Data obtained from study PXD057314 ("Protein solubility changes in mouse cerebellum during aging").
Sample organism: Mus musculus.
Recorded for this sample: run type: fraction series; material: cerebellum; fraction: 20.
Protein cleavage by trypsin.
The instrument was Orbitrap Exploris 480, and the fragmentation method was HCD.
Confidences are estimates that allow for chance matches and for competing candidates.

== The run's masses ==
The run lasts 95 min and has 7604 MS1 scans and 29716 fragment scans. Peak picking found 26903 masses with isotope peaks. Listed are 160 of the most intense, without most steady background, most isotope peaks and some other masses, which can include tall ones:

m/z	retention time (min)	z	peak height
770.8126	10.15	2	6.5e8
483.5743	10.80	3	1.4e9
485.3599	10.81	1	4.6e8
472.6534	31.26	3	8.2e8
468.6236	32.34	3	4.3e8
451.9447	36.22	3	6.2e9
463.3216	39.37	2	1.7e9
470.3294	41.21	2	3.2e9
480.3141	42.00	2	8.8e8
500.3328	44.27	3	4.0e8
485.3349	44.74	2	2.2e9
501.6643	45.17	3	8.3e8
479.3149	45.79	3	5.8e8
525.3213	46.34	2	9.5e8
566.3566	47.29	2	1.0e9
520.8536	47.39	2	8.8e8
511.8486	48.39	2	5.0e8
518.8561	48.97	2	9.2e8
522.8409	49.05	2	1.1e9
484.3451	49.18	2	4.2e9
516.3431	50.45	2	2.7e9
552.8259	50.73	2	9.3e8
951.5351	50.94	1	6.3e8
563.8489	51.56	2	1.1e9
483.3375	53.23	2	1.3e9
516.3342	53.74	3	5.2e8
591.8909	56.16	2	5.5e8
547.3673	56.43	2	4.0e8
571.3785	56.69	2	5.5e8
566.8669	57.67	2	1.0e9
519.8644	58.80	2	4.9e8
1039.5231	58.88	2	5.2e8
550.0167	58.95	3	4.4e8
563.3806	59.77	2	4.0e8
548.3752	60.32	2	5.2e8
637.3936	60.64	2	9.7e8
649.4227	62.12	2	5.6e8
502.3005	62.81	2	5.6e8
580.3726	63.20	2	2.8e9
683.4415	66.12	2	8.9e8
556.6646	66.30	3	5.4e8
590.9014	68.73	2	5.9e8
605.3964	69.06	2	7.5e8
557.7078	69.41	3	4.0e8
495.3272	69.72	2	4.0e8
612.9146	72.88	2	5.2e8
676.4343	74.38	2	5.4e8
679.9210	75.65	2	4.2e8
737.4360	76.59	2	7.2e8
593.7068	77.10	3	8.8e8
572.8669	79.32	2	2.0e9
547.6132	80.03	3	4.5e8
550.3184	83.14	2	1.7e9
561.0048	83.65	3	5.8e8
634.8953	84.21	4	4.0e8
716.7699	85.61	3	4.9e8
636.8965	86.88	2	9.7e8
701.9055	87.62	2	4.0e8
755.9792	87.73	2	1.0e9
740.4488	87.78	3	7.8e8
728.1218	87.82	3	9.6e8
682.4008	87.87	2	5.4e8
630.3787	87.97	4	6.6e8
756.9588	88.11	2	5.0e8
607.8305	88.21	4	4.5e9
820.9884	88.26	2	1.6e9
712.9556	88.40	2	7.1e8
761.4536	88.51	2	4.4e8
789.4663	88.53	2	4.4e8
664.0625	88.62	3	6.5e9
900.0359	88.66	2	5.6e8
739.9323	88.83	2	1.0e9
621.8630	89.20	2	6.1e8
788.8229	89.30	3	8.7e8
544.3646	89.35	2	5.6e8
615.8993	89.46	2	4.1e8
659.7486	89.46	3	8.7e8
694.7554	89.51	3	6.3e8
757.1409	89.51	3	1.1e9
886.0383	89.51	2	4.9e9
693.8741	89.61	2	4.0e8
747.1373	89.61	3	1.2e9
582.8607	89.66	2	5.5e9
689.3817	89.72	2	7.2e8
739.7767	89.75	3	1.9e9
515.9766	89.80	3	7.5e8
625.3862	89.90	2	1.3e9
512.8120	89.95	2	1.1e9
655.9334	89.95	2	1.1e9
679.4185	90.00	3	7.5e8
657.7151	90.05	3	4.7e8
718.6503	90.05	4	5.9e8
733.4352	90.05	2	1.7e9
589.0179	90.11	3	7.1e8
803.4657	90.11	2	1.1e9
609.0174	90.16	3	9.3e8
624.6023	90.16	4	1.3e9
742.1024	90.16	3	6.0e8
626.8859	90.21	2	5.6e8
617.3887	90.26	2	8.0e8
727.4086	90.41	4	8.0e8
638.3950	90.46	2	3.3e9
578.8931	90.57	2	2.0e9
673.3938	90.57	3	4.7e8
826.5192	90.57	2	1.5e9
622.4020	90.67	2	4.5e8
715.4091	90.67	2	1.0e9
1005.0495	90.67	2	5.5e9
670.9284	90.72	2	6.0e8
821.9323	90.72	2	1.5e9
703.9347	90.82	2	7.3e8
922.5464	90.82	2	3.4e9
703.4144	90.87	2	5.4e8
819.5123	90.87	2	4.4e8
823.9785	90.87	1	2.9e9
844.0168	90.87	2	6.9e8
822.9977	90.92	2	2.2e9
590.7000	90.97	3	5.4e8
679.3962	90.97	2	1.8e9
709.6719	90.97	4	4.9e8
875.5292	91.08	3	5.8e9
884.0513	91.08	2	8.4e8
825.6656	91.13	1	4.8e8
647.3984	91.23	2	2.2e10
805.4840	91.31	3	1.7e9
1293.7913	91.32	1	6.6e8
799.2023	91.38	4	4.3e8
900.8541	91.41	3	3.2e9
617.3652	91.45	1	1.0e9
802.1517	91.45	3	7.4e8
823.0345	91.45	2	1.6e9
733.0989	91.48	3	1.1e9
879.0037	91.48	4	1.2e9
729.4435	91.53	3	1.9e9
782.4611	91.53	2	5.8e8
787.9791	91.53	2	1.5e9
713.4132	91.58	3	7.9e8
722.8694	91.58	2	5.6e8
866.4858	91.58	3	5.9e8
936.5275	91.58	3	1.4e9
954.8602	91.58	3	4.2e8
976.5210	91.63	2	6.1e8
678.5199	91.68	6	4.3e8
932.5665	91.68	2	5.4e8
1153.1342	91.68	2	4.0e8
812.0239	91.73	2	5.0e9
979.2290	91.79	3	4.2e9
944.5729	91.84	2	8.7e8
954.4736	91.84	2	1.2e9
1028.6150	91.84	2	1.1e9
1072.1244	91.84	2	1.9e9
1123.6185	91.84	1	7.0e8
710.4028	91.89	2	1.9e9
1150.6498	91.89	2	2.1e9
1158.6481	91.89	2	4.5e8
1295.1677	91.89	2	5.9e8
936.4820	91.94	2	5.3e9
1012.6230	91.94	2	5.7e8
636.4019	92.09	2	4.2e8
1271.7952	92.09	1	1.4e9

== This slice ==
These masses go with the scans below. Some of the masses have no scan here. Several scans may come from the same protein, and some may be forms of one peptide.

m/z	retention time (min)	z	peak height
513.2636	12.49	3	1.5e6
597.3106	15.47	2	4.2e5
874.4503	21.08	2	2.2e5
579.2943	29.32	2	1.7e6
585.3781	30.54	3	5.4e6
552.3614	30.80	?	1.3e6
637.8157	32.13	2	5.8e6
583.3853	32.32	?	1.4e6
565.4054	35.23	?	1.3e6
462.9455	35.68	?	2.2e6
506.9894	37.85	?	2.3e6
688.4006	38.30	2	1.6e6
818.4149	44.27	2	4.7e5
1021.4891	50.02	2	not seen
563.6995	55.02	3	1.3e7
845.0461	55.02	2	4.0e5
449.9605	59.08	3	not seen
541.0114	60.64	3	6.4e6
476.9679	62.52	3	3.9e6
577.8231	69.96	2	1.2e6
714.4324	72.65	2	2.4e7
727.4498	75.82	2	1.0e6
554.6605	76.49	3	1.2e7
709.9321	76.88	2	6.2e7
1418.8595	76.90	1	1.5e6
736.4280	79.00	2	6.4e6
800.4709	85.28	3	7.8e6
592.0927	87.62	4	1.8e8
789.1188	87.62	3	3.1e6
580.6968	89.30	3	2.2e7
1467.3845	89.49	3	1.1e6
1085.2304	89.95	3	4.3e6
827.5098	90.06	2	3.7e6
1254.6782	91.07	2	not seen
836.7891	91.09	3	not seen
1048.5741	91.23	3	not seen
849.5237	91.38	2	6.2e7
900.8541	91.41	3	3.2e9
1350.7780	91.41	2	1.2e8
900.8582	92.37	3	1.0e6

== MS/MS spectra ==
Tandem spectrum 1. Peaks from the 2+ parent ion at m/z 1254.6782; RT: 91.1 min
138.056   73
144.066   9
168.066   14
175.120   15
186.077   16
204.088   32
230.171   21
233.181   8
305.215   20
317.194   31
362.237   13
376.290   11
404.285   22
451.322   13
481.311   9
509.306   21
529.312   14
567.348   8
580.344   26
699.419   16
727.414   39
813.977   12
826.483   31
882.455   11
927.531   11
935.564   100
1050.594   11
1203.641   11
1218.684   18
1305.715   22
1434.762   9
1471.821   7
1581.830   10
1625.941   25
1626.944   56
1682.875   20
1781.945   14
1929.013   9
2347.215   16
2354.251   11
Sequence: (tmtpro)-GFAFVTFESPADAK(tmtpro)DAAR (confidence 0.99)
Peaks accounted for: {"935.56": "y6", "727.41": "b4", "826.48": "b5", "317.19": "y3", "580.34": "b3", "1305.72": "y10", "509.31": "b2", "305.22": "tag ion", "1682.88": "y13", "1218.68": "y9", "699.42": "a4", "175.12": "y1", "1781.95": "y14", "362.24": "b1", "1050.59": "y7", "927.53": "b6", "1203.64": "b8", "1581.83": "y12", "1434.76": "y11", "481.31": "a2", "1929.01": "y15"}

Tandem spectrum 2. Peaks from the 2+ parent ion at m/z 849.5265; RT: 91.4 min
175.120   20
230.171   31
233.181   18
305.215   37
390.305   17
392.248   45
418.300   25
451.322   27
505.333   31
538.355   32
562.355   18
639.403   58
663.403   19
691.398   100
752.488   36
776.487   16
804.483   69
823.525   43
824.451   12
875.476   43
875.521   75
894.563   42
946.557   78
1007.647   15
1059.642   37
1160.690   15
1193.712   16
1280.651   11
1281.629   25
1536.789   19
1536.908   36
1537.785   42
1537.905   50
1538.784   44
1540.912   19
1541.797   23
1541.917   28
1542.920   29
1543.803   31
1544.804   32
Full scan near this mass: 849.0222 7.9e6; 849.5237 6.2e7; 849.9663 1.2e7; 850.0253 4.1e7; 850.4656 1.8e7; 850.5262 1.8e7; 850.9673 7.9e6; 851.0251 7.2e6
Sequence: (tmtpro)-SLGEIAALTSK(tmtpro) (confidence 0.99)
Peaks accounted for: {"691.40": "b4", "946.56": "b7", "875.52": "b6", "804.48": "b5", "639.40": "y3", "392.25": "b1", "823.53": "y5", "894.56": "y6", "1059.64": "b8", "305.22": "tag ion", "752.49": "y4", "538.36": "y2", "505.33": "b2", "451.32": "y1", "663.40": "a4", "562.36": "b3", "1193.71": "y9", "776.49": "a5", "1160.69": "b9", "1007.65": "y7"}

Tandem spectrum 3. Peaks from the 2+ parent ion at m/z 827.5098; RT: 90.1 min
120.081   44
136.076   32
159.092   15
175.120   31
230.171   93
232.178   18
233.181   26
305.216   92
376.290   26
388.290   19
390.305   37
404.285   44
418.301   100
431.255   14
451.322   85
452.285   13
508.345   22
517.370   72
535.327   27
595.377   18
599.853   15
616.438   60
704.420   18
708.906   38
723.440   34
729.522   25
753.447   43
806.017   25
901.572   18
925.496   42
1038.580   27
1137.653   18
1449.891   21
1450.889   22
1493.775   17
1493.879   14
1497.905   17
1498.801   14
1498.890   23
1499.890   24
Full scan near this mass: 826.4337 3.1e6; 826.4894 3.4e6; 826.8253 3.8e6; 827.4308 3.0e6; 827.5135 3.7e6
Sequence: (tmtpro)-IVVLGDGTSGK(tmtpro) (confidence 0.99)
Peaks accounted for: {"418.30": "b1", "305.22": "tag ion", "451.32": "y1", "517.37": "b2", "616.44": "b3", "753.45": "y5", "925.50": "y7", "390.31": "a1", "1038.58": "y8", "729.52": "b4", "508.35": "y2", "595.38": "y3", "901.57": "b6", "1137.65": "y9"}

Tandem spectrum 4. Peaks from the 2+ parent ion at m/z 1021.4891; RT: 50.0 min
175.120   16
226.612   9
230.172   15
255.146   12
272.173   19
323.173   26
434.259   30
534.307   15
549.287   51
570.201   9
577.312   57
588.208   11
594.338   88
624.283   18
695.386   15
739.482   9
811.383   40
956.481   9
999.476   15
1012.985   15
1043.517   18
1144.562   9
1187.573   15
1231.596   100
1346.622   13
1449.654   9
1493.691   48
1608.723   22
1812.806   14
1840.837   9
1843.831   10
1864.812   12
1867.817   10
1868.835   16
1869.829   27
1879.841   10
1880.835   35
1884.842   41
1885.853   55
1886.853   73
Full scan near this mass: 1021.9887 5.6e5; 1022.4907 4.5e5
Sequence: (tmtpro)-EDFDSTSSSSTPPQPR (confidence 0.99)
Peaks accounted for: {"1231.60": "y12", "594.34": "y5", "577.31": "y5-NH3", "549.29": "b2", "1493.69": "y14", "811.38": "b4", "434.26": "b1", "323.17": "int. PPQ", "1608.72": "y15", "272.17": "y2", "1043.52": "y10", "175.12": "y1", "695.39": "y6", "1012.99": "p-NH3(2+)", "1346.62": "y13", "255.15": "y2-NH3", "956.48": "y9", "1144.56": "y11"}

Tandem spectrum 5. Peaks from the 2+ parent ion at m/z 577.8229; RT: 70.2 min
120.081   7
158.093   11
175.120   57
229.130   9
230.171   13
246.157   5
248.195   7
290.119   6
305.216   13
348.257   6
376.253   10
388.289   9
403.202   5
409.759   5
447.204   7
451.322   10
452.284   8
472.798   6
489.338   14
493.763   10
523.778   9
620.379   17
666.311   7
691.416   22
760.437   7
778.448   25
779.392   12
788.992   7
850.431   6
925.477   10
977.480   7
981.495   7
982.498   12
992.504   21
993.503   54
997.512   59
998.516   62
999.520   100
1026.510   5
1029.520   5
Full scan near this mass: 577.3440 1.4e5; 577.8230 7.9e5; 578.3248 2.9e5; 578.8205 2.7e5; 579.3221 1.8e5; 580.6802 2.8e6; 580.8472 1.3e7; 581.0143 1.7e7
Sequence: (tmtpro)-ALMASMAR (confidence 0.99)
Peaks accounted for: {"175.12": "y1", "778.45": "b5", "691.42": "b4", "620.38": "b3", "489.34": "b2", "305.22": "tag ion", "779.39": "y7", "158.09": "y1-NH3", "376.25": "b1", "229.13": "y2-NH3", "447.20": "y4-NH3", "760.44": "b5-H2O", "666.31": "y6", "290.12": "int. MAS", "348.26": "a1", "246.16": "y2", "403.20": "int. LMAS"}

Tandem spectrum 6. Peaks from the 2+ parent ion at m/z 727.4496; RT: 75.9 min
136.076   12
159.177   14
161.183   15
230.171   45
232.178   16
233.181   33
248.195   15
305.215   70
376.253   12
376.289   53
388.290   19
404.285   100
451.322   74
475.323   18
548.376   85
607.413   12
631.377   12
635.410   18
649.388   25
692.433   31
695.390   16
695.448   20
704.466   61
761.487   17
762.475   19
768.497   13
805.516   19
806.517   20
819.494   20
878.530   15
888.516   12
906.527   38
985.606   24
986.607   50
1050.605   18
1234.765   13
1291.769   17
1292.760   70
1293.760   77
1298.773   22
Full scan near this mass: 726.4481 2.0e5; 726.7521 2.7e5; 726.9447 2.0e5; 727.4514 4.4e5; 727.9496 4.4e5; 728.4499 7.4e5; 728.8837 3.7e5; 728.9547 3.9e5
Sequence: (tmtpro)-GLSSLGSPK(tmtpro) (confidence 0.99)
Peaks accounted for: {"548.38": "y2", "451.32": "y1", "305.22": "tag ion", "906.53": "b7", "692.43": "y4", "649.39": "b4", "806.52": "y5 iso1", "819.49": "b6", "805.52": "y5", "762.48": "b5", "475.32": "b2", "635.41": "y3", "878.53": "a7", "888.52": "b7-H2O", "631.38": "b4-H2O"}

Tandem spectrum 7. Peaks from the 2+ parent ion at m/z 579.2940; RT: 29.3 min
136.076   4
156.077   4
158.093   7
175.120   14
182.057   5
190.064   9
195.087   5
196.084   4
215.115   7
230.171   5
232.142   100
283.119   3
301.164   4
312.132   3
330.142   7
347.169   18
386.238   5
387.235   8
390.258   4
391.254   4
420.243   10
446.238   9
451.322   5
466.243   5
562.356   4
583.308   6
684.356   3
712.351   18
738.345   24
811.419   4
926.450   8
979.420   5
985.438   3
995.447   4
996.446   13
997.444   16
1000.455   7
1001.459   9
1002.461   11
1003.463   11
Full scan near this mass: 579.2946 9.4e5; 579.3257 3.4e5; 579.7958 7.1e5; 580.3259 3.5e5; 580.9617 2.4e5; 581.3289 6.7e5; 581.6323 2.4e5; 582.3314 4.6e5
Sequence: (tmtpro)-DYEVDGR (confidence 0.99)
Peaks accounted for: {"232.14": "y2", "738.35": "y6", "347.17": "y3", "712.35": "b3", "175.12": "y1", "420.24": "b1", "446.24": "y4", "926.45": "b5", "330.14": "y3-NH3", "158.09": "y1-NH3", "215.12": "y2-NH3", "583.31": "b2", "136.08": "Imm-Y", "811.42": "b4", "684.36": "a3"}

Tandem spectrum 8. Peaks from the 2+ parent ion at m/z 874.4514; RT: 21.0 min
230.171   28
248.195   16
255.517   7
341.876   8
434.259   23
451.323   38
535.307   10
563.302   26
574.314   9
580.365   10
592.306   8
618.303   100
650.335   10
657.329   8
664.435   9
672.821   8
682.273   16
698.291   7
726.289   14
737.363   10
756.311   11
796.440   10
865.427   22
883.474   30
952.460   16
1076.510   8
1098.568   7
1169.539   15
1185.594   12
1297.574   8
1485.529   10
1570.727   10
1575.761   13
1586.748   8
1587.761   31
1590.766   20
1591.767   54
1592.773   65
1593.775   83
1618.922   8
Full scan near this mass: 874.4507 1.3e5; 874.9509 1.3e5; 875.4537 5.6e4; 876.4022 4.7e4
Sequence: (tmtpro)-EESSQSSEEK(tmtpro) (confidence 0.99)
Peaks accounted for: {"451.32": "y1", "883.47": "y5", "563.30": "b2", "434.26": "b1", "865.43": "b5", "952.46": "b6", "1185.59": "y8", "535.31": "a2", "796.44": "y4", "737.36": "b4", "650.34": "b3", "580.37": "y2", "1297.57": "b9", "1098.57": "y7"}

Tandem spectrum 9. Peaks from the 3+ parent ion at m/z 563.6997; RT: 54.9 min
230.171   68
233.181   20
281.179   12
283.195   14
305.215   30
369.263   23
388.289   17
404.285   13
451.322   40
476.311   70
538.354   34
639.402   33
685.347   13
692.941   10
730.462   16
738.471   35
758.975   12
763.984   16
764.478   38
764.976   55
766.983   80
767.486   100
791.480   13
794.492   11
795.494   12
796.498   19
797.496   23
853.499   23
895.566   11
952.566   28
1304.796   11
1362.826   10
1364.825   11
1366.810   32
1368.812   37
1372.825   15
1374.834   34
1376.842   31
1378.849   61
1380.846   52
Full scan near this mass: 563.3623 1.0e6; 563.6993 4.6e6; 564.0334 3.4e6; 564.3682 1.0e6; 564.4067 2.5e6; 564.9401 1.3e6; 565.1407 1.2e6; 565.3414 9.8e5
Sequence: (tmtpro)-K(tmtpro)VDVTSK(tmtpro) (confidence 0.99)
Peaks accounted for: {"476.31": "b3(2+)", "451.32": "y1", "738.47": "y4", "538.35": "y2", "639.40": "y3", "305.22": "tag ion", "952.57": "y6", "369.26": "b1(2+)", "853.50": "y5"}

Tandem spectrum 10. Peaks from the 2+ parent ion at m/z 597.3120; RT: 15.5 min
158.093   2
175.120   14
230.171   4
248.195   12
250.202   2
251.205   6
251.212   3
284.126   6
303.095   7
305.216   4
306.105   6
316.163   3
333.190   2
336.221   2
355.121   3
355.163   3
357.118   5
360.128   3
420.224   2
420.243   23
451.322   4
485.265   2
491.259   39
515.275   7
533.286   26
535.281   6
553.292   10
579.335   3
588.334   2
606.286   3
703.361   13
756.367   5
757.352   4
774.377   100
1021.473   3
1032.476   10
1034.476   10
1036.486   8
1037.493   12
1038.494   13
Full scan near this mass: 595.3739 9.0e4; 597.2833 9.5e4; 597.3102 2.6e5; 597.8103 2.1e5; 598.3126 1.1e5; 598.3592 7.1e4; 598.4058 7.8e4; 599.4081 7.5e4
Sequence: (tmtpro)-DPADASGTR (confidence 0.99)
Peaks accounted for: {"774.38": "y8", "491.26": "y5", "420.24": "b1", "175.12": "y1", "703.36": "b4", "284.13": "int. PAD", "756.37": "y8-H2O", "757.35": "y8-NH3", "305.22": "tag ion", "355.16": "int. PADA", "606.29": "y6", "316.16": "y3-NH3", "333.19": "y3", "158.09": "y1-NH3", "420.22": "y4", "588.33": "b3"}

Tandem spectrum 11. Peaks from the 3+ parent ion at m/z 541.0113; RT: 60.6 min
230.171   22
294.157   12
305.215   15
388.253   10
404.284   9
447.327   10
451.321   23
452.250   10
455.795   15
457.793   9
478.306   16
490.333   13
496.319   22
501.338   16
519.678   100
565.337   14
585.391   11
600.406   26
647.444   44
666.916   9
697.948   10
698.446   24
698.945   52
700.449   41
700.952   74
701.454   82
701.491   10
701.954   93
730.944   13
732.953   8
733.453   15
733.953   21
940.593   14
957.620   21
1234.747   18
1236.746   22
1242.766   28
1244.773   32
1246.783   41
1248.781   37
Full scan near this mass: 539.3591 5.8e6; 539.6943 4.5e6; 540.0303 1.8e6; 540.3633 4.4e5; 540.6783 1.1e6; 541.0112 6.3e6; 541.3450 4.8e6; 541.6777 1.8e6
Sequence: (tmtpro)-M(ox)LVPGRPVK(tmtpro) (confidence 0.90)
Peaks accounted for: {"519.68": "p-CH4SO(3+)", "647.44": "y3", "600.41": "b3-CH4SO", "451.32": "y1", "957.62": "y6", "501.34": "b2-CH4SO", "305.22": "tag ion", "940.59": "y6-NH3", "565.34": "b2", "585.39": "y8(2+)", "452.25": "b1"}

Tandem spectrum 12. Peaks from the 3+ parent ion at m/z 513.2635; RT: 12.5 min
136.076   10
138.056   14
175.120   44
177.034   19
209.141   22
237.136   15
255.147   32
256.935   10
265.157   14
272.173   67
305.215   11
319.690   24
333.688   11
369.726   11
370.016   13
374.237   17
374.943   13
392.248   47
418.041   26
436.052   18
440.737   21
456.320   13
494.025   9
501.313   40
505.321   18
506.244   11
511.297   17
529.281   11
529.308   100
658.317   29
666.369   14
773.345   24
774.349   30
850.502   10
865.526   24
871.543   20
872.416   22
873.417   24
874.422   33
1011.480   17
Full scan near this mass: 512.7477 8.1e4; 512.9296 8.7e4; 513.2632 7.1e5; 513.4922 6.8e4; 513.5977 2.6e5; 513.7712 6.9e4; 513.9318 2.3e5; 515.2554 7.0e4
Sequence: (tmtpro)-SHHVDEQEPR (confidence 0.99)
Peaks accounted for: {"529.31": "b2", "272.17": "y2", "392.25": "b1", "175.12": "y1", "501.31": "a2", "255.15": "y2-NH3", "658.32": "y5", "773.35": "y6", "873.42": "y7 iso1", "872.42": "y7", "209.14": "int. HV-CO", "440.74": "b5(2+)", "511.30": "b2-H2O", "237.14": "int. HV", "666.37": "b3", "265.16": "b2(2+)", "305.22": "tag ion", "333.69": "b3(2+)"}

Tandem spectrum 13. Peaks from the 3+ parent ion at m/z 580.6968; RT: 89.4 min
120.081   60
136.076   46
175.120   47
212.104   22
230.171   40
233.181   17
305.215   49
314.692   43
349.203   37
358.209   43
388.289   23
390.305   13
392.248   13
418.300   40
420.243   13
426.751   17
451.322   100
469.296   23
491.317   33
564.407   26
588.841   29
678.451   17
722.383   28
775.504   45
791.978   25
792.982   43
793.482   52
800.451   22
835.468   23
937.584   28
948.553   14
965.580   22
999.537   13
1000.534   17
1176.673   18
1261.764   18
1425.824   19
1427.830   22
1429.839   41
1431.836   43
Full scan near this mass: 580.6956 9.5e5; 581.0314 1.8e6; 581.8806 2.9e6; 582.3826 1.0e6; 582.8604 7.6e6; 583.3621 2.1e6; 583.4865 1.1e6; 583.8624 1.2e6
Sequence: (tmtpro)-DRYLIPNIK(tmtpro) (confidence 0.99)
Peaks accounted for: {"451.32": "y1", "305.22": "tag ion", "136.08": "Imm-Y", "775.50": "y4", "588.84": "b7(2+)", "937.58": "a5", "722.38": "b3-NH3", "564.41": "y2", "835.47": "b4-NH3", "965.58": "b5", "1176.67": "b7", "426.75": "b4(2+)", "678.45": "y3", "948.55": "b5-NH3", "392.25": "a1", "420.24": "b1"}

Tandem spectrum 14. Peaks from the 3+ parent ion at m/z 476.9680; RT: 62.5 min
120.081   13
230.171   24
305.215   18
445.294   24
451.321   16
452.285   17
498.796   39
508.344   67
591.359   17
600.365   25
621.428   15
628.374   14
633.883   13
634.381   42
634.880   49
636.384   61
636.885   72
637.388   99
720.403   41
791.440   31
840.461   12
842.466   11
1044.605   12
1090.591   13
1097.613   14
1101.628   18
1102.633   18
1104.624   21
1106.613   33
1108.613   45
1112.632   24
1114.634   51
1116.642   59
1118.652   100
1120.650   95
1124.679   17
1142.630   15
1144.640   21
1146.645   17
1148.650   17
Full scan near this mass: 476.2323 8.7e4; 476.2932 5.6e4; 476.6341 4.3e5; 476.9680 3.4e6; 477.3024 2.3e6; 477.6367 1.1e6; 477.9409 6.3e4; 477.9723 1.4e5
Sequence: (tmtpro)-FREAIGK(tmtpro) (confidence 0.50); or (tmtpro)-FREALGK(tmtpro) (confidence 0.50)
Peaks accounted for under the best match: {"508.34": "y2", "720.40": "b3-NH3", "791.44": "b4-NH3", "305.22": "tag ion", "591.36": "b2-NH3", "452.29": "b1", "451.32": "y1", "621.43": "y3", "120.08": "Imm-F"}

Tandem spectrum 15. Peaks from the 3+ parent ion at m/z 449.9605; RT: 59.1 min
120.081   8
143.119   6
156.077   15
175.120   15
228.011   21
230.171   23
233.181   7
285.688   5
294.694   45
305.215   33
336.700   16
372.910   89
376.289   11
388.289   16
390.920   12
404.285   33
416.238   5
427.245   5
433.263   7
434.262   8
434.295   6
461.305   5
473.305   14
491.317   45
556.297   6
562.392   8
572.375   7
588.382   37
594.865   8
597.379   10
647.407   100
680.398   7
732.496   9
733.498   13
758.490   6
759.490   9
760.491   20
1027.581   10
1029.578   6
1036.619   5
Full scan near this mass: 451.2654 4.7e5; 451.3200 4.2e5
Sequence: (tmtpro)-VSVGIHK(tmtpro) (confidence 0.95)
Peaks accounted for: {"647.41": "b4", "491.32": "b2", "294.69": "y2(2+)", "588.38": "y2", "404.29": "b1", "305.22": "tag ion", "760.49": "b5", "473.31": "b2-H2O", "376.29": "a1", "732.50": "a5", "562.39": "a3", "572.38": "b3-H2O", "434.30": "y1-NH3", "758.49": "y4"}

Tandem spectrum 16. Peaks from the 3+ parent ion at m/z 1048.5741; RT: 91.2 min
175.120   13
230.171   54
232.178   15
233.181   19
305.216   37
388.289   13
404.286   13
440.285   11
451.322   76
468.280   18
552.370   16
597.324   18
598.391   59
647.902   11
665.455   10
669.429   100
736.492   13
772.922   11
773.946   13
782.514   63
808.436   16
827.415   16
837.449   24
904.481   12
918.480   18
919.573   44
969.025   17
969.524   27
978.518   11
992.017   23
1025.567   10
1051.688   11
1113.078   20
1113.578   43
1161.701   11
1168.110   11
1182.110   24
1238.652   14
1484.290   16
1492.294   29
Sequence: (tmtpro)-YETEK(tmtpro)NNGAGYFLEHLAFK(tmtpro) (confidence 0.99)
Peaks accounted for: {"669.43": "y3", "451.32": "y1", "782.51": "y4", "598.39": "y2", "919.57": "y5", "1113.58": "b14(2+) iso1", "305.22": "tag ion", "992.02": "b12(2+)", "1113.08": "b14(2+)", "468.28": "b1", "918.48": "b11(2+)", "597.32": "b2", "827.42": "b4", "808.44": "b9(2+)", "440.29": "a1", "772.92": "b8(2+)", "1161.70": "y7"}

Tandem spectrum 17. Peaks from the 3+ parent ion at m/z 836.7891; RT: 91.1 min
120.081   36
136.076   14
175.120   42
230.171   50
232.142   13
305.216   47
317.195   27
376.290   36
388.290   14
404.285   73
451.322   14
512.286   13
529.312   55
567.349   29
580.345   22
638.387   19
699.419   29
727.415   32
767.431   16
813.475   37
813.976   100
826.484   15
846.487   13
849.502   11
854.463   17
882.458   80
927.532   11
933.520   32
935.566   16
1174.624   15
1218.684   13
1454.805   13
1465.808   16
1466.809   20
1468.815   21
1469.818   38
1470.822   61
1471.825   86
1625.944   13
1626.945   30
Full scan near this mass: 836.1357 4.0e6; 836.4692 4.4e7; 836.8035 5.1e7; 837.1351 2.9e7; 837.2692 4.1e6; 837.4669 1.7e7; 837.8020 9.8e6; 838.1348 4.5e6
The same neutral mass as scan 1, at another charge and at about the same time. Recurring here: that scan's b3, b4, b5, b6, y1, y3, y6 and y9.
Sequence: (tmtpro)-GFAFVTFESPADAK(tmtpro)DAAR (confidence 0.90)
Peaks accounted for: {"305.22": "tag ion", "175.12": "y1", "120.08": "Imm-F", "727.42": "b4", "699.42": "a4", "317.20": "y3", "580.35": "b3", "935.57": "y6", "826.48": "b5", "1218.68": "y9", "927.53": "b6"}

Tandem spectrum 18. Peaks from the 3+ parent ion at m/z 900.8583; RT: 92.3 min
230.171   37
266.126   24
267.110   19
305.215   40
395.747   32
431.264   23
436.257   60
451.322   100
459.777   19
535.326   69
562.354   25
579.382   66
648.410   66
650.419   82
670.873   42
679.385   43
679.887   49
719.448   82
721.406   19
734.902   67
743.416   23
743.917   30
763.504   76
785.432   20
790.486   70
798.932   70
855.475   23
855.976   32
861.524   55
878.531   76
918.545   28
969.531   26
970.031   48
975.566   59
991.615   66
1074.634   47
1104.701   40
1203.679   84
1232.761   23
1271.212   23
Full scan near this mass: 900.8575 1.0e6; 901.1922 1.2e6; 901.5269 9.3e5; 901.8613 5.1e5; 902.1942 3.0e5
Sequence: (tmtpro)-MVLAAAGGVEHQQLLDLAQK(tmtpro) (confidence 0.99)
Peaks accounted for: {"451.32": "y1", "1203.68": "b10", "719.45": "b4", "650.42": "y3", "763.50": "y4", "878.53": "y5", "798.93": "b13(2+)", "790.49": "b5", "535.33": "b2", "734.90": "b12(2+)", "991.62": "y6", "579.38": "y2", "648.41": "b3", "436.26": "b1", "975.57": "b8", "861.52": "b6", "970.03": "b16(2+) iso1", "1074.63": "b9", "670.87": "b11(2+)", "305.22": "tag ion", "1104.70": "y7", "855.98": "b14(2+) iso1", "918.55": "b7", "969.53": "b16(2+)", "562.35": "y2-NH3", "266.13": "int. HQ", "855.48": "b14(2+)", "1232.76": "y8", "267.11": "int. EH"}

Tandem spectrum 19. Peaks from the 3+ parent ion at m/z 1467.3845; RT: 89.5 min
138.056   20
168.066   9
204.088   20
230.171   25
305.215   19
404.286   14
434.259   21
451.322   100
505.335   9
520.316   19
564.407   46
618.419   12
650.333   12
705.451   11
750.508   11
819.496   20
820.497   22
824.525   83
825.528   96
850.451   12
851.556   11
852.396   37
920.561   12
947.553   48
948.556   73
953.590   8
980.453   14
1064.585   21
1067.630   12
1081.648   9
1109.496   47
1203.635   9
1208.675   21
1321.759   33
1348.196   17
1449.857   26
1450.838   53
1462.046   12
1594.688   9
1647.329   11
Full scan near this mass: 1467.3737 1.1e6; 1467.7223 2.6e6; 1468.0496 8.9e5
Sequence: (tmtpro)-ESESDQEPEEEIGMTSEK(tmtpro)NDETESTETSVLK(tmtpro) (confidence 0.90)
Peaks accounted for: {"451.32": "y1", "1109.50": "b7", "564.41": "y2", "852.40": "b5", "434.26": "b1", "305.22": "tag ion", "980.45": "b6", "650.33": "b3", "750.51": "y4", "851.56": "y5", "1081.65": "y7"}

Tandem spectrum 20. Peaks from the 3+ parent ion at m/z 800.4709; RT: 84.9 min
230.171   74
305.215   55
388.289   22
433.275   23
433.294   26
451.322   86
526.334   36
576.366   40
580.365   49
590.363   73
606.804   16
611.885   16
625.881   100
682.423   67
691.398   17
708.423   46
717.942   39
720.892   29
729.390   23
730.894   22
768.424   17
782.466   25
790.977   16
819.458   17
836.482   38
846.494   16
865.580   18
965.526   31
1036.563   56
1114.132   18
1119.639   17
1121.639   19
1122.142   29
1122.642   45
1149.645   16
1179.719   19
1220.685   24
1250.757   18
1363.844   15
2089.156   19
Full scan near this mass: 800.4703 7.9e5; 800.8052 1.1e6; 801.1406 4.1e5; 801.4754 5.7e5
Sequence: (tmtpro)-QK(tmtpro)WQALAEQQEK(tmtpro) (confidence 0.99)
Peaks accounted for: {"625.88": "b5(2+)", "451.32": "y1", "590.36": "b4(2+)", "682.42": "b6(2+)", "1036.56": "y6", "305.22": "tag ion", "580.37": "y2", "708.42": "y3", "717.94": "b7(2+)", "836.48": "y4", "526.33": "b3(2+)", "965.53": "y5", "433.29": "b2(2+)", "782.47": "b8(2+)", "1220.69": "y8", "433.28": "b1", "1179.72": "b4", "1250.76": "b5", "865.58": "b2", "819.46": "y4-NH3", "691.40": "y3-NH3", "846.49": "b9(2+)", "1149.65": "y7", "1363.84": "b6"}

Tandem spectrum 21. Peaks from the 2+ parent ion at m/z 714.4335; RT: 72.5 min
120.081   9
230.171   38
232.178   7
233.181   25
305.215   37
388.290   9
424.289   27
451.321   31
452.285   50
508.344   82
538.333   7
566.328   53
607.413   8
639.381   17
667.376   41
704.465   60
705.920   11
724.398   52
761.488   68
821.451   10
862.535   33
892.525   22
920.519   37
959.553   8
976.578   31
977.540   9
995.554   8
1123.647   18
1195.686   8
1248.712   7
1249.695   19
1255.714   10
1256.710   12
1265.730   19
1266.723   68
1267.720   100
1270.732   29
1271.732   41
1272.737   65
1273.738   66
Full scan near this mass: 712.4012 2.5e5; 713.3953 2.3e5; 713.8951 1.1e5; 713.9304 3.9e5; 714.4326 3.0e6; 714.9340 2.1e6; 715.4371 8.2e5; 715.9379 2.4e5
Sequence: (tmtpro)-FNTGPVGK(tmtpro) (confidence 0.99)
Peaks accounted for: {"508.34": "y2", "761.49": "y5", "704.47": "y4", "566.33": "b2", "724.40": "b4", "452.29": "b1", "667.38": "b3", "305.22": "tag ion", "920.52": "b6", "862.54": "y6", "451.32": "y1", "976.58": "y7", "424.29": "a1", "892.53": "a6", "639.38": "a3", "705.92": "p-NH3(2+)", "821.45": "b5", "977.54": "b7", "120.08": "Imm-F", "959.55": "y7-NH3", "607.41": "y3", "538.33": "a2"}

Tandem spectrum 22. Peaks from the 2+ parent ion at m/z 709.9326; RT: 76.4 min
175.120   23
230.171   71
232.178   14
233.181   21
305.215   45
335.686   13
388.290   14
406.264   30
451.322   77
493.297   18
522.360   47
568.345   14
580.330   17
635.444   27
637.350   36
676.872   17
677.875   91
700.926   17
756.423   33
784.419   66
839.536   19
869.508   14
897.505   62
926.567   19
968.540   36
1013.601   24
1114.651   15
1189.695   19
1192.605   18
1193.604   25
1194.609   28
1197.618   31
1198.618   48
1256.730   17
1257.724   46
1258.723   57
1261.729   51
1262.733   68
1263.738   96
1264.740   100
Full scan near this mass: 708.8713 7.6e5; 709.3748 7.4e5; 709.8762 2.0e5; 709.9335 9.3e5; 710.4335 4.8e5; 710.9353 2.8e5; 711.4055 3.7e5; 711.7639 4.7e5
Sequence: (tmtpro)-TSSGFLAK(tmtpro) (confidence 0.99)
Peaks accounted for: {"451.32": "y1", "784.42": "b5", "897.51": "b6", "522.36": "y2", "305.22": "tag ion", "968.54": "b7", "637.35": "b4", "756.42": "a5", "406.26": "b1", "635.44": "y3", "1013.60": "y7", "926.57": "y6", "839.54": "y5", "493.30": "b2", "700.93": "p-H2O(2+)", "580.33": "b3", "869.51": "a6"}

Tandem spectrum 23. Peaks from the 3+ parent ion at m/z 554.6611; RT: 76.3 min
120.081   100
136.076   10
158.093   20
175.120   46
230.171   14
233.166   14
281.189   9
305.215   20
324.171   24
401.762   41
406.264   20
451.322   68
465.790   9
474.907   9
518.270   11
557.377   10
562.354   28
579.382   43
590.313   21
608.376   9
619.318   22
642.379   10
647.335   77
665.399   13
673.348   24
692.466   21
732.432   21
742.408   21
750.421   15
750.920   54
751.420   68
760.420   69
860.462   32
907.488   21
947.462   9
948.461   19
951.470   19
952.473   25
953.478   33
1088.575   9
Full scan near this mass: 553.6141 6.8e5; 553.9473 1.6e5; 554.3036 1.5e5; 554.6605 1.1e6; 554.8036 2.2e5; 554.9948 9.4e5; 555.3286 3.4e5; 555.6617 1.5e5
Sequence: (tmtpro)-LRLDQLTANSAR (confidence 0.99)
Peaks accounted for: {"175.12": "y1", "401.76": "b4(2+)", "860.46": "y8", "619.32": "y6", "305.22": "tag ion", "158.09": "y1-NH3", "665.40": "b9(2+)", "518.27": "y5", "557.38": "b2-NH3", "608.38": "b8(2+)", "1088.58": "y10", "465.79": "b5(2+)"}

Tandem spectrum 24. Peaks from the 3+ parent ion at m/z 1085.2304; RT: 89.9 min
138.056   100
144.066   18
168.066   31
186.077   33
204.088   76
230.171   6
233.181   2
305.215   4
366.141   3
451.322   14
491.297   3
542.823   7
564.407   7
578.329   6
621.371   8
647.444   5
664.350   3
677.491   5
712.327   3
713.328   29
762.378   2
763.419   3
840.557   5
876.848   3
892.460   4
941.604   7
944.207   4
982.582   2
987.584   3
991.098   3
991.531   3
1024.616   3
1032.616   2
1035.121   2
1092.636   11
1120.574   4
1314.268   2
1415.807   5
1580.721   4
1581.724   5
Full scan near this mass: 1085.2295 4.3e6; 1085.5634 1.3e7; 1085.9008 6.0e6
Sequence: (tmtpro)-TEEVEVESEEDPILEHPPENPVK(tmtpro) (confidence 0.90)
Peaks accounted for: {"451.32": "y1", "542.82": "y7(2+)", "647.44": "y3", "1581.72": "b11 iso1", "892.46": "b5", "1580.72": "b11", "305.22": "tag ion", "1120.57": "b7", "987.58": "y6", "664.35": "b3", "991.53": "b6", "763.42": "b4"}

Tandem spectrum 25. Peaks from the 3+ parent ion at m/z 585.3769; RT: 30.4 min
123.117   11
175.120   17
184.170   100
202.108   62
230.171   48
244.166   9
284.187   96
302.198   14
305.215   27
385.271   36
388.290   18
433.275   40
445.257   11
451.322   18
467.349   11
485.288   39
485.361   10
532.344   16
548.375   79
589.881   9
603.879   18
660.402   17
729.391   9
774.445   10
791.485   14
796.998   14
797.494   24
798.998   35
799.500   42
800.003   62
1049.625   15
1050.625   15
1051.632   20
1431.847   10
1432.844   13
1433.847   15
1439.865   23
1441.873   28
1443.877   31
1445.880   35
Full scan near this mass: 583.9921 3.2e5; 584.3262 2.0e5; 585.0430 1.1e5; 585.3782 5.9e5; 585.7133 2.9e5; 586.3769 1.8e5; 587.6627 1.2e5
Sequence: (tmtpro)-QVQNK(tmtpro)PK(tmtpro) (confidence 0.99)
Peaks accounted for: {"548.38": "y2", "433.28": "b1", "305.22": "tag ion", "603.88": "b5(2+)", "451.32": "y1", "660.40": "b3", "532.34": "b2", "774.45": "b4"}

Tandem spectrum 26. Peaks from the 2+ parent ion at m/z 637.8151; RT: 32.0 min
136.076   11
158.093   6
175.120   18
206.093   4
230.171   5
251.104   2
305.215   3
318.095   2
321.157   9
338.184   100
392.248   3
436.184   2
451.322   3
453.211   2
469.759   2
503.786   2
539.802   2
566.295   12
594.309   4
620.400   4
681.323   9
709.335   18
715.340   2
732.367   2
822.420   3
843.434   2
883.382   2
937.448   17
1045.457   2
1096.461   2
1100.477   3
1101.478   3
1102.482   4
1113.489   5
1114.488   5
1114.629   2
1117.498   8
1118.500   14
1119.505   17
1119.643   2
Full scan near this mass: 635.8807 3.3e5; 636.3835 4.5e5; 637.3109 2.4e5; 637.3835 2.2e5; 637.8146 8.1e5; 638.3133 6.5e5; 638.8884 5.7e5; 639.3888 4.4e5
Sequence: (tmtpro)-SSDDIDYR (confidence 0.99)
Peaks accounted for: {"338.18": "y2", "175.12": "y1", "709.34": "b4", "937.45": "b6", "566.30": "y4", "136.08": "Imm-Y", "681.32": "y5", "321.16": "y2-NH3", "158.09": "y1-NH3", "594.31": "b3", "305.22": "tag ion", "392.25": "b1", "822.42": "b5", "436.18": "y3-NH3", "318.10": "int. SDD", "453.21": "y3", "883.38": "y7"}

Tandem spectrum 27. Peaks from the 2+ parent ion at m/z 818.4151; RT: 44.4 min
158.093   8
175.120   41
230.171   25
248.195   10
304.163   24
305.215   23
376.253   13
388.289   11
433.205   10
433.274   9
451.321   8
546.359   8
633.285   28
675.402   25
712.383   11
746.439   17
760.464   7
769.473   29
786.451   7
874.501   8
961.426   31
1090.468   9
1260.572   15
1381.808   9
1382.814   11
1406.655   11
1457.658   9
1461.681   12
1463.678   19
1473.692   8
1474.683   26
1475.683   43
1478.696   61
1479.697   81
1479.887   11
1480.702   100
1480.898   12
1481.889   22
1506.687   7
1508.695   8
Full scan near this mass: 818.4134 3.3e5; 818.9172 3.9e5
Sequence: (tmtpro)-AGLEAQEAEEER (confidence 0.99)
Peaks accounted for: {"175.12": "y1", "961.43": "y8", "633.29": "y5", "675.40": "b4", "304.16": "y2", "305.22": "tag ion", "746.44": "b5", "1260.57": "y11", "376.25": "b1", "433.21": "y3", "1090.47": "y9", "433.27": "b2", "158.09": "y1-NH3", "546.36": "b3", "874.50": "b6"}

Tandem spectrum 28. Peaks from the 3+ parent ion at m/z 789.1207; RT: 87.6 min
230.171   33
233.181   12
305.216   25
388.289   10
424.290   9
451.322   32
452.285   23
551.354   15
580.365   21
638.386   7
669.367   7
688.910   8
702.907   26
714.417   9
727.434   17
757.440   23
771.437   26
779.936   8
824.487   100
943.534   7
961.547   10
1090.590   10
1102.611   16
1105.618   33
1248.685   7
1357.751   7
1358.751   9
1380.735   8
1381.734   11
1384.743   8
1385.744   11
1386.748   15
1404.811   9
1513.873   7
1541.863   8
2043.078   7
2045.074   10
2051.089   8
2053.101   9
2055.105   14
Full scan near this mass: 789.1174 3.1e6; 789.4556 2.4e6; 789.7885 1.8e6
Sequence: (tmtpro)-FVYK(tmtpro)EEHPFEK(tmtpro) (confidence 0.99)
Peaks accounted for: {"824.49": "y4", "451.32": "y1", "771.44": "b7(2+)", "702.91": "b6(2+)", "305.22": "tag ion", "452.29": "b1", "580.37": "y2", "727.43": "y3", "551.35": "b2", "961.55": "y5", "1090.59": "y6", "424.29": "a1", "1404.81": "b6", "714.42": "b3", "1541.86": "b7", "1513.87": "a7", "638.39": "b5(2+)", "943.53": "y5-H2O"}

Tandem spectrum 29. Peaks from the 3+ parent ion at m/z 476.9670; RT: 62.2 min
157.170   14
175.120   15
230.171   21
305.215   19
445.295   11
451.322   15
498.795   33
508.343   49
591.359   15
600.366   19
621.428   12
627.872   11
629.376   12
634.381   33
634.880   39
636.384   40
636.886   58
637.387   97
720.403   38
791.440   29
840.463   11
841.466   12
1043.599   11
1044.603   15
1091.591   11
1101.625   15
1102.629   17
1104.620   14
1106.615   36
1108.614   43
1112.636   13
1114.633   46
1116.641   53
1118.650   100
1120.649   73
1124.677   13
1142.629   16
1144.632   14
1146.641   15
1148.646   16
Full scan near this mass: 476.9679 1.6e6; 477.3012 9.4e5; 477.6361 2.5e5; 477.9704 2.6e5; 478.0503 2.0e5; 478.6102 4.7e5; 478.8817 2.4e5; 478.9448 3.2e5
Sequence: (tmtpro)-FREAIGK(tmtpro) (confidence 0.45); or (tmtpro)-FREALGK(tmtpro) (confidence 0.45)
Peaks accounted for under the best match: {"508.34": "y2", "720.40": "b3-NH3", "791.44": "b4-NH3", "305.22": "tag ion", "451.32": "y1", "591.36": "b2-NH3", "621.43": "y3"}

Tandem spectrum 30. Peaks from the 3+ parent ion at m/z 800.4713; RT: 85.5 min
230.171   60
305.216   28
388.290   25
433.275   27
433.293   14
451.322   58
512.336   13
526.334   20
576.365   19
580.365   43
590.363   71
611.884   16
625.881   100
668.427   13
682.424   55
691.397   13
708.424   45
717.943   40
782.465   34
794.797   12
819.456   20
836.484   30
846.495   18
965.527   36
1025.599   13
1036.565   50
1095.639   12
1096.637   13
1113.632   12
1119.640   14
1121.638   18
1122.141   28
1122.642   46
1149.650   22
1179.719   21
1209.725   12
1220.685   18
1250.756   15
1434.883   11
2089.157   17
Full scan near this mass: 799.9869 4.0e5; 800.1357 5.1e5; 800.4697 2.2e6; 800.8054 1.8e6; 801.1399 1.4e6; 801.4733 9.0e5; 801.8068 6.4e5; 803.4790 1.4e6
Same precursor as scan 20. The peaks in common include that scan's y1, y2, y3, y4, y5, y6, y7 and y8.
Sequence: (tmtpro)-QK(tmtpro)WQALAEQQEK(tmtpro) (confidence 0.99)
Peaks accounted for: {"625.88": "b5(2+)", "590.36": "b4(2+)", "451.32": "y1", "682.42": "b6(2+)", "1036.57": "y6", "708.42": "y3", "580.37": "y2", "717.94": "b7(2+)", "965.53": "y5", "782.47": "b8(2+)", "836.48": "y4", "305.22": "tag ion", "433.28": "b1", "1149.65": "y7", "1179.72": "b4", "526.33": "b3(2+)", "819.46": "y4-NH3", "846.50": "b9(2+)", "1220.69": "y8", "1250.76": "b5", "433.29": "b2(2+)", "691.40": "y3-NH3", "794.80": "p-NH3(3+)", "1434.88": "b7"}

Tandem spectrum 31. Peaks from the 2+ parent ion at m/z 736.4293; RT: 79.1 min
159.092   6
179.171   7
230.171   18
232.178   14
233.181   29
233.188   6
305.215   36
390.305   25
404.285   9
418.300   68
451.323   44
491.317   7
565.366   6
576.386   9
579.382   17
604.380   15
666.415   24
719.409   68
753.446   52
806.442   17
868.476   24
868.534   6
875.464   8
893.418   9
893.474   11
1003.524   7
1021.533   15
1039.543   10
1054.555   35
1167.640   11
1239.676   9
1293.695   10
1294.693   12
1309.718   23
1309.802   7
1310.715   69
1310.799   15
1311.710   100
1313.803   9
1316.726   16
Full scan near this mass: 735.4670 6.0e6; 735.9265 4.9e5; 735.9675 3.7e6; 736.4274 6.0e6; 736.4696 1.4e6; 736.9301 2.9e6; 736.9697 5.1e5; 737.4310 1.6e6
Sequence: (tmtpro)-LWDSSQK(tmtpro) (confidence 0.50); or (tmtpro)-IWDSSQK(tmtpro) (confidence 0.50)
Peaks accounted for under the best match: {"418.30": "b1", "719.41": "b3", "753.45": "y4", "451.32": "y1", "305.22": "tag ion", "1054.56": "y6", "390.31": "a1", "666.42": "y3", "868.48": "y5", "579.38": "y2", "806.44": "b4", "1021.53": "b6", "604.38": "b2", "893.47": "b5", "576.39": "a2", "875.46": "b5-H2O", "1003.52": "b6-H2O", "159.09": "Imm-W"}

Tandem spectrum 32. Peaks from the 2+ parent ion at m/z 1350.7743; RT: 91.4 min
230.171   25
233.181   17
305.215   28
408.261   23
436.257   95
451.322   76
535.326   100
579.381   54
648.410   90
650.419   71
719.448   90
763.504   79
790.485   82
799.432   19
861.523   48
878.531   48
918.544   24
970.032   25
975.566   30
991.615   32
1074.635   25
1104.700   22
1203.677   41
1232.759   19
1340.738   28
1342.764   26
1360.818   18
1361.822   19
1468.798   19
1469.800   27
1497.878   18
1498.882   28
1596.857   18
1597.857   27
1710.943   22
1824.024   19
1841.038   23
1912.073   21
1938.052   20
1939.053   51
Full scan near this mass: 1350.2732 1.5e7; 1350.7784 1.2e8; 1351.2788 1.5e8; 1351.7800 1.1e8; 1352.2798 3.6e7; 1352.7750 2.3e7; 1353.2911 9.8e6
The same neutral mass as scan 18, at another charge. Recurring here: that scan's y1, y2, y3, y4, y5, y6, y7 and y8.
Sequence: (tmtpro)-MVLAAAGGVEHQQLLDLAQK(tmtpro) (confidence 0.99)
Peaks accounted for: {"535.33": "b2", "436.26": "b1", "719.45": "b4", "648.41": "b3", "790.49": "b5", "763.50": "y4", "451.32": "y1", "650.42": "y3", "579.38": "y2", "861.52": "b6", "878.53": "y5", "1203.68": "b10", "991.62": "y6", "975.57": "b8", "305.22": "tag ion", "1498.88": "y10 iso1", "1340.74": "b11", "1597.86": "b13 iso1", "1469.80": "b12 iso1", "1074.64": "b9", "918.54": "b7", "408.26": "a1", "1104.70": "y7", "1938.05": "b16", "1468.80": "b12", "1232.76": "y8", "1361.82": "y9 iso1", "1596.86": "b13", "1360.82": "y9", "1497.88": "y10"}

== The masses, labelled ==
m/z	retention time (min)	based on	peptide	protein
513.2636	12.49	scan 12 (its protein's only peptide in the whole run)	(tmtpro)-SHHVDEQEPR	Arhgap39 (rests on one peptide)
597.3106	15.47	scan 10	(tmtpro)-DPADASGTR	Chgb
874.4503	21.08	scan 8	(tmtpro)-EESSQSSEEK(tmtpro)	Ank2
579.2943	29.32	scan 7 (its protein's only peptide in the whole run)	(tmtpro)-DYEVDGR	Dlg1 (or a close relative) (rests on one peptide)
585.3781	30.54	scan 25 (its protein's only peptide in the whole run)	(tmtpro)-QVQNK(tmtpro)PK(tmtpro)	Cdc27 (rests on one peptide)
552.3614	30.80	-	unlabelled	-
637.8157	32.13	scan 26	(tmtpro)-SSDDIDYR	Dmxl2
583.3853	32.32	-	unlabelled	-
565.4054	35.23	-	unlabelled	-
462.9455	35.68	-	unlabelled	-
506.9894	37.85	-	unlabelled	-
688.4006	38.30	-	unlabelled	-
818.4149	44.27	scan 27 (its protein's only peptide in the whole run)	(tmtpro)-AGLEAQEAEEER	Syne2 (rests on one peptide)
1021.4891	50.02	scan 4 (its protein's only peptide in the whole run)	(tmtpro)-EDFDSTSSSSTPPQPR	Cul4b (rests on one peptide)
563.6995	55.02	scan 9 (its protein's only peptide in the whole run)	(tmtpro)-K(tmtpro)VDVTSK(tmtpro)	Sh3gl1 (rests on one peptide)
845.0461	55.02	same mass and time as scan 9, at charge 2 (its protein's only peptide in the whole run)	(tmtpro)-K(tmtpro)VDVTSK(tmtpro)	Sh3gl1 (rests on one peptide)
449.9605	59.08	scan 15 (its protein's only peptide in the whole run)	(tmtpro)-VSVGIHK(tmtpro)	Rrm1 (rests on one peptide)
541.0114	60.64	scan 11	(tmtpro)-M(ox)LVPGRPVK(tmtpro)	Dmxl2
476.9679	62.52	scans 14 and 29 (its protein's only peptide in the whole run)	(tmtpro)-FREAIGK(tmtpro) (I or L uncertain)	Ttc9 (or a close relative) (rests on one peptide)
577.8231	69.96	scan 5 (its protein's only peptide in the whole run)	(tmtpro)-ALMASMAR	Maged2 (rests on one peptide)
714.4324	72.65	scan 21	(tmtpro)-FNTGPVGK(tmtpro)	Prpf8
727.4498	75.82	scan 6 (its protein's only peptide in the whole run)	(tmtpro)-GLSSLGSPK(tmtpro)	Surf6 (rests on one peptide)
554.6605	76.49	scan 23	(tmtpro)-LRLDQLTANSAR	Gfap
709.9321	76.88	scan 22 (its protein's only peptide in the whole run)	(tmtpro)-TSSGFLAK(tmtpro)	Zfyve16 (rests on one peptide)
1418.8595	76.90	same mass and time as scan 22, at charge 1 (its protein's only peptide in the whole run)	(tmtpro)-TSSGFLAK(tmtpro)	Zfyve16 (rests on one peptide)
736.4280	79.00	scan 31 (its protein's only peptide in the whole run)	(tmtpro)-LWDSSQK(tmtpro) (I or L uncertain)	Nacc1 (or a close relative) (rests on one peptide)
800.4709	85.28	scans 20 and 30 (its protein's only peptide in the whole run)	(tmtpro)-QK(tmtpro)WQALAEQQEK(tmtpro)	Pde5a (rests on one peptide)
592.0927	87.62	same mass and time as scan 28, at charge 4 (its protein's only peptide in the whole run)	(tmtpro)-FVYK(tmtpro)EEHPFEK(tmtpro)	Gabarap (rests on one peptide)
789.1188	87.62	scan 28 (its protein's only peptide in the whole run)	(tmtpro)-FVYK(tmtpro)EEHPFEK(tmtpro)	Gabarap (rests on one peptide)
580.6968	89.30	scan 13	(tmtpro)-DRYLIPNIK(tmtpro)	Dmxl2
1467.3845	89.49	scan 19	(tmtpro)-ESESDQEPEEEIGMTSEK(tmtpro)NDETESTETSVLK(tmtpro)	Ank2
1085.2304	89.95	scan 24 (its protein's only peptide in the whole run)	(tmtpro)-TEEVEVESEEDPILEHPPENPVK(tmtpro)	Impact (rests on one peptide)
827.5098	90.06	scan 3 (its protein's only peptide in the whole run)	(tmtpro)-IVVLGDGTSGK(tmtpro)	Rab28 (rests on one peptide)
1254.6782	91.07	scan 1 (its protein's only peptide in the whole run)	(tmtpro)-GFAFVTFESPADAK(tmtpro)DAAR	Rbmx (or a close relative) (rests on one peptide)
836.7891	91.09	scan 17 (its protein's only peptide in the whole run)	(tmtpro)-GFAFVTFESPADAK(tmtpro)DAAR	Rbmx (or a close relative) (rests on one peptide)
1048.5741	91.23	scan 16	(tmtpro)-YETEK(tmtpro)NNGAGYFLEHLAFK(tmtpro)	Uqcrc1
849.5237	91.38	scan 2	(tmtpro)-SLGEIAALTSK(tmtpro)	Vcl
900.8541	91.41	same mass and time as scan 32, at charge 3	(tmtpro)-MVLAAAGGVEHQQLLDLAQK(tmtpro)	Uqcrc1
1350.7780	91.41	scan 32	(tmtpro)-MVLAAAGGVEHQQLLDLAQK(tmtpro)	Uqcrc1
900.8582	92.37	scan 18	(tmtpro)-MVLAAAGGVEHQQLLDLAQK(tmtpro)	Uqcrc1

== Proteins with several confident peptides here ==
- Scans 8 and 19: 2 peptides of Ankyrin-2 (Ank2, Q8C8R3). These scans cover residues 1425-1455 and 1683-1692 of its 3898 residues.
- Scans 11, 13 and 26: 3 peptides of DmX-like protein 2 (Dmxl2, Q8BPN8). These scans cover residues 1159-1167, 2418-2426 and 2707-2714 of its 3032 residues.
- Scans 16, 18 and 32: 2 peptides of Cytochrome b-c1 complex subunit 1, mitochondrial (Uqcrc1, Q9CZ13). These scans cover residues 81-99 and 229-248 of its 480 residues.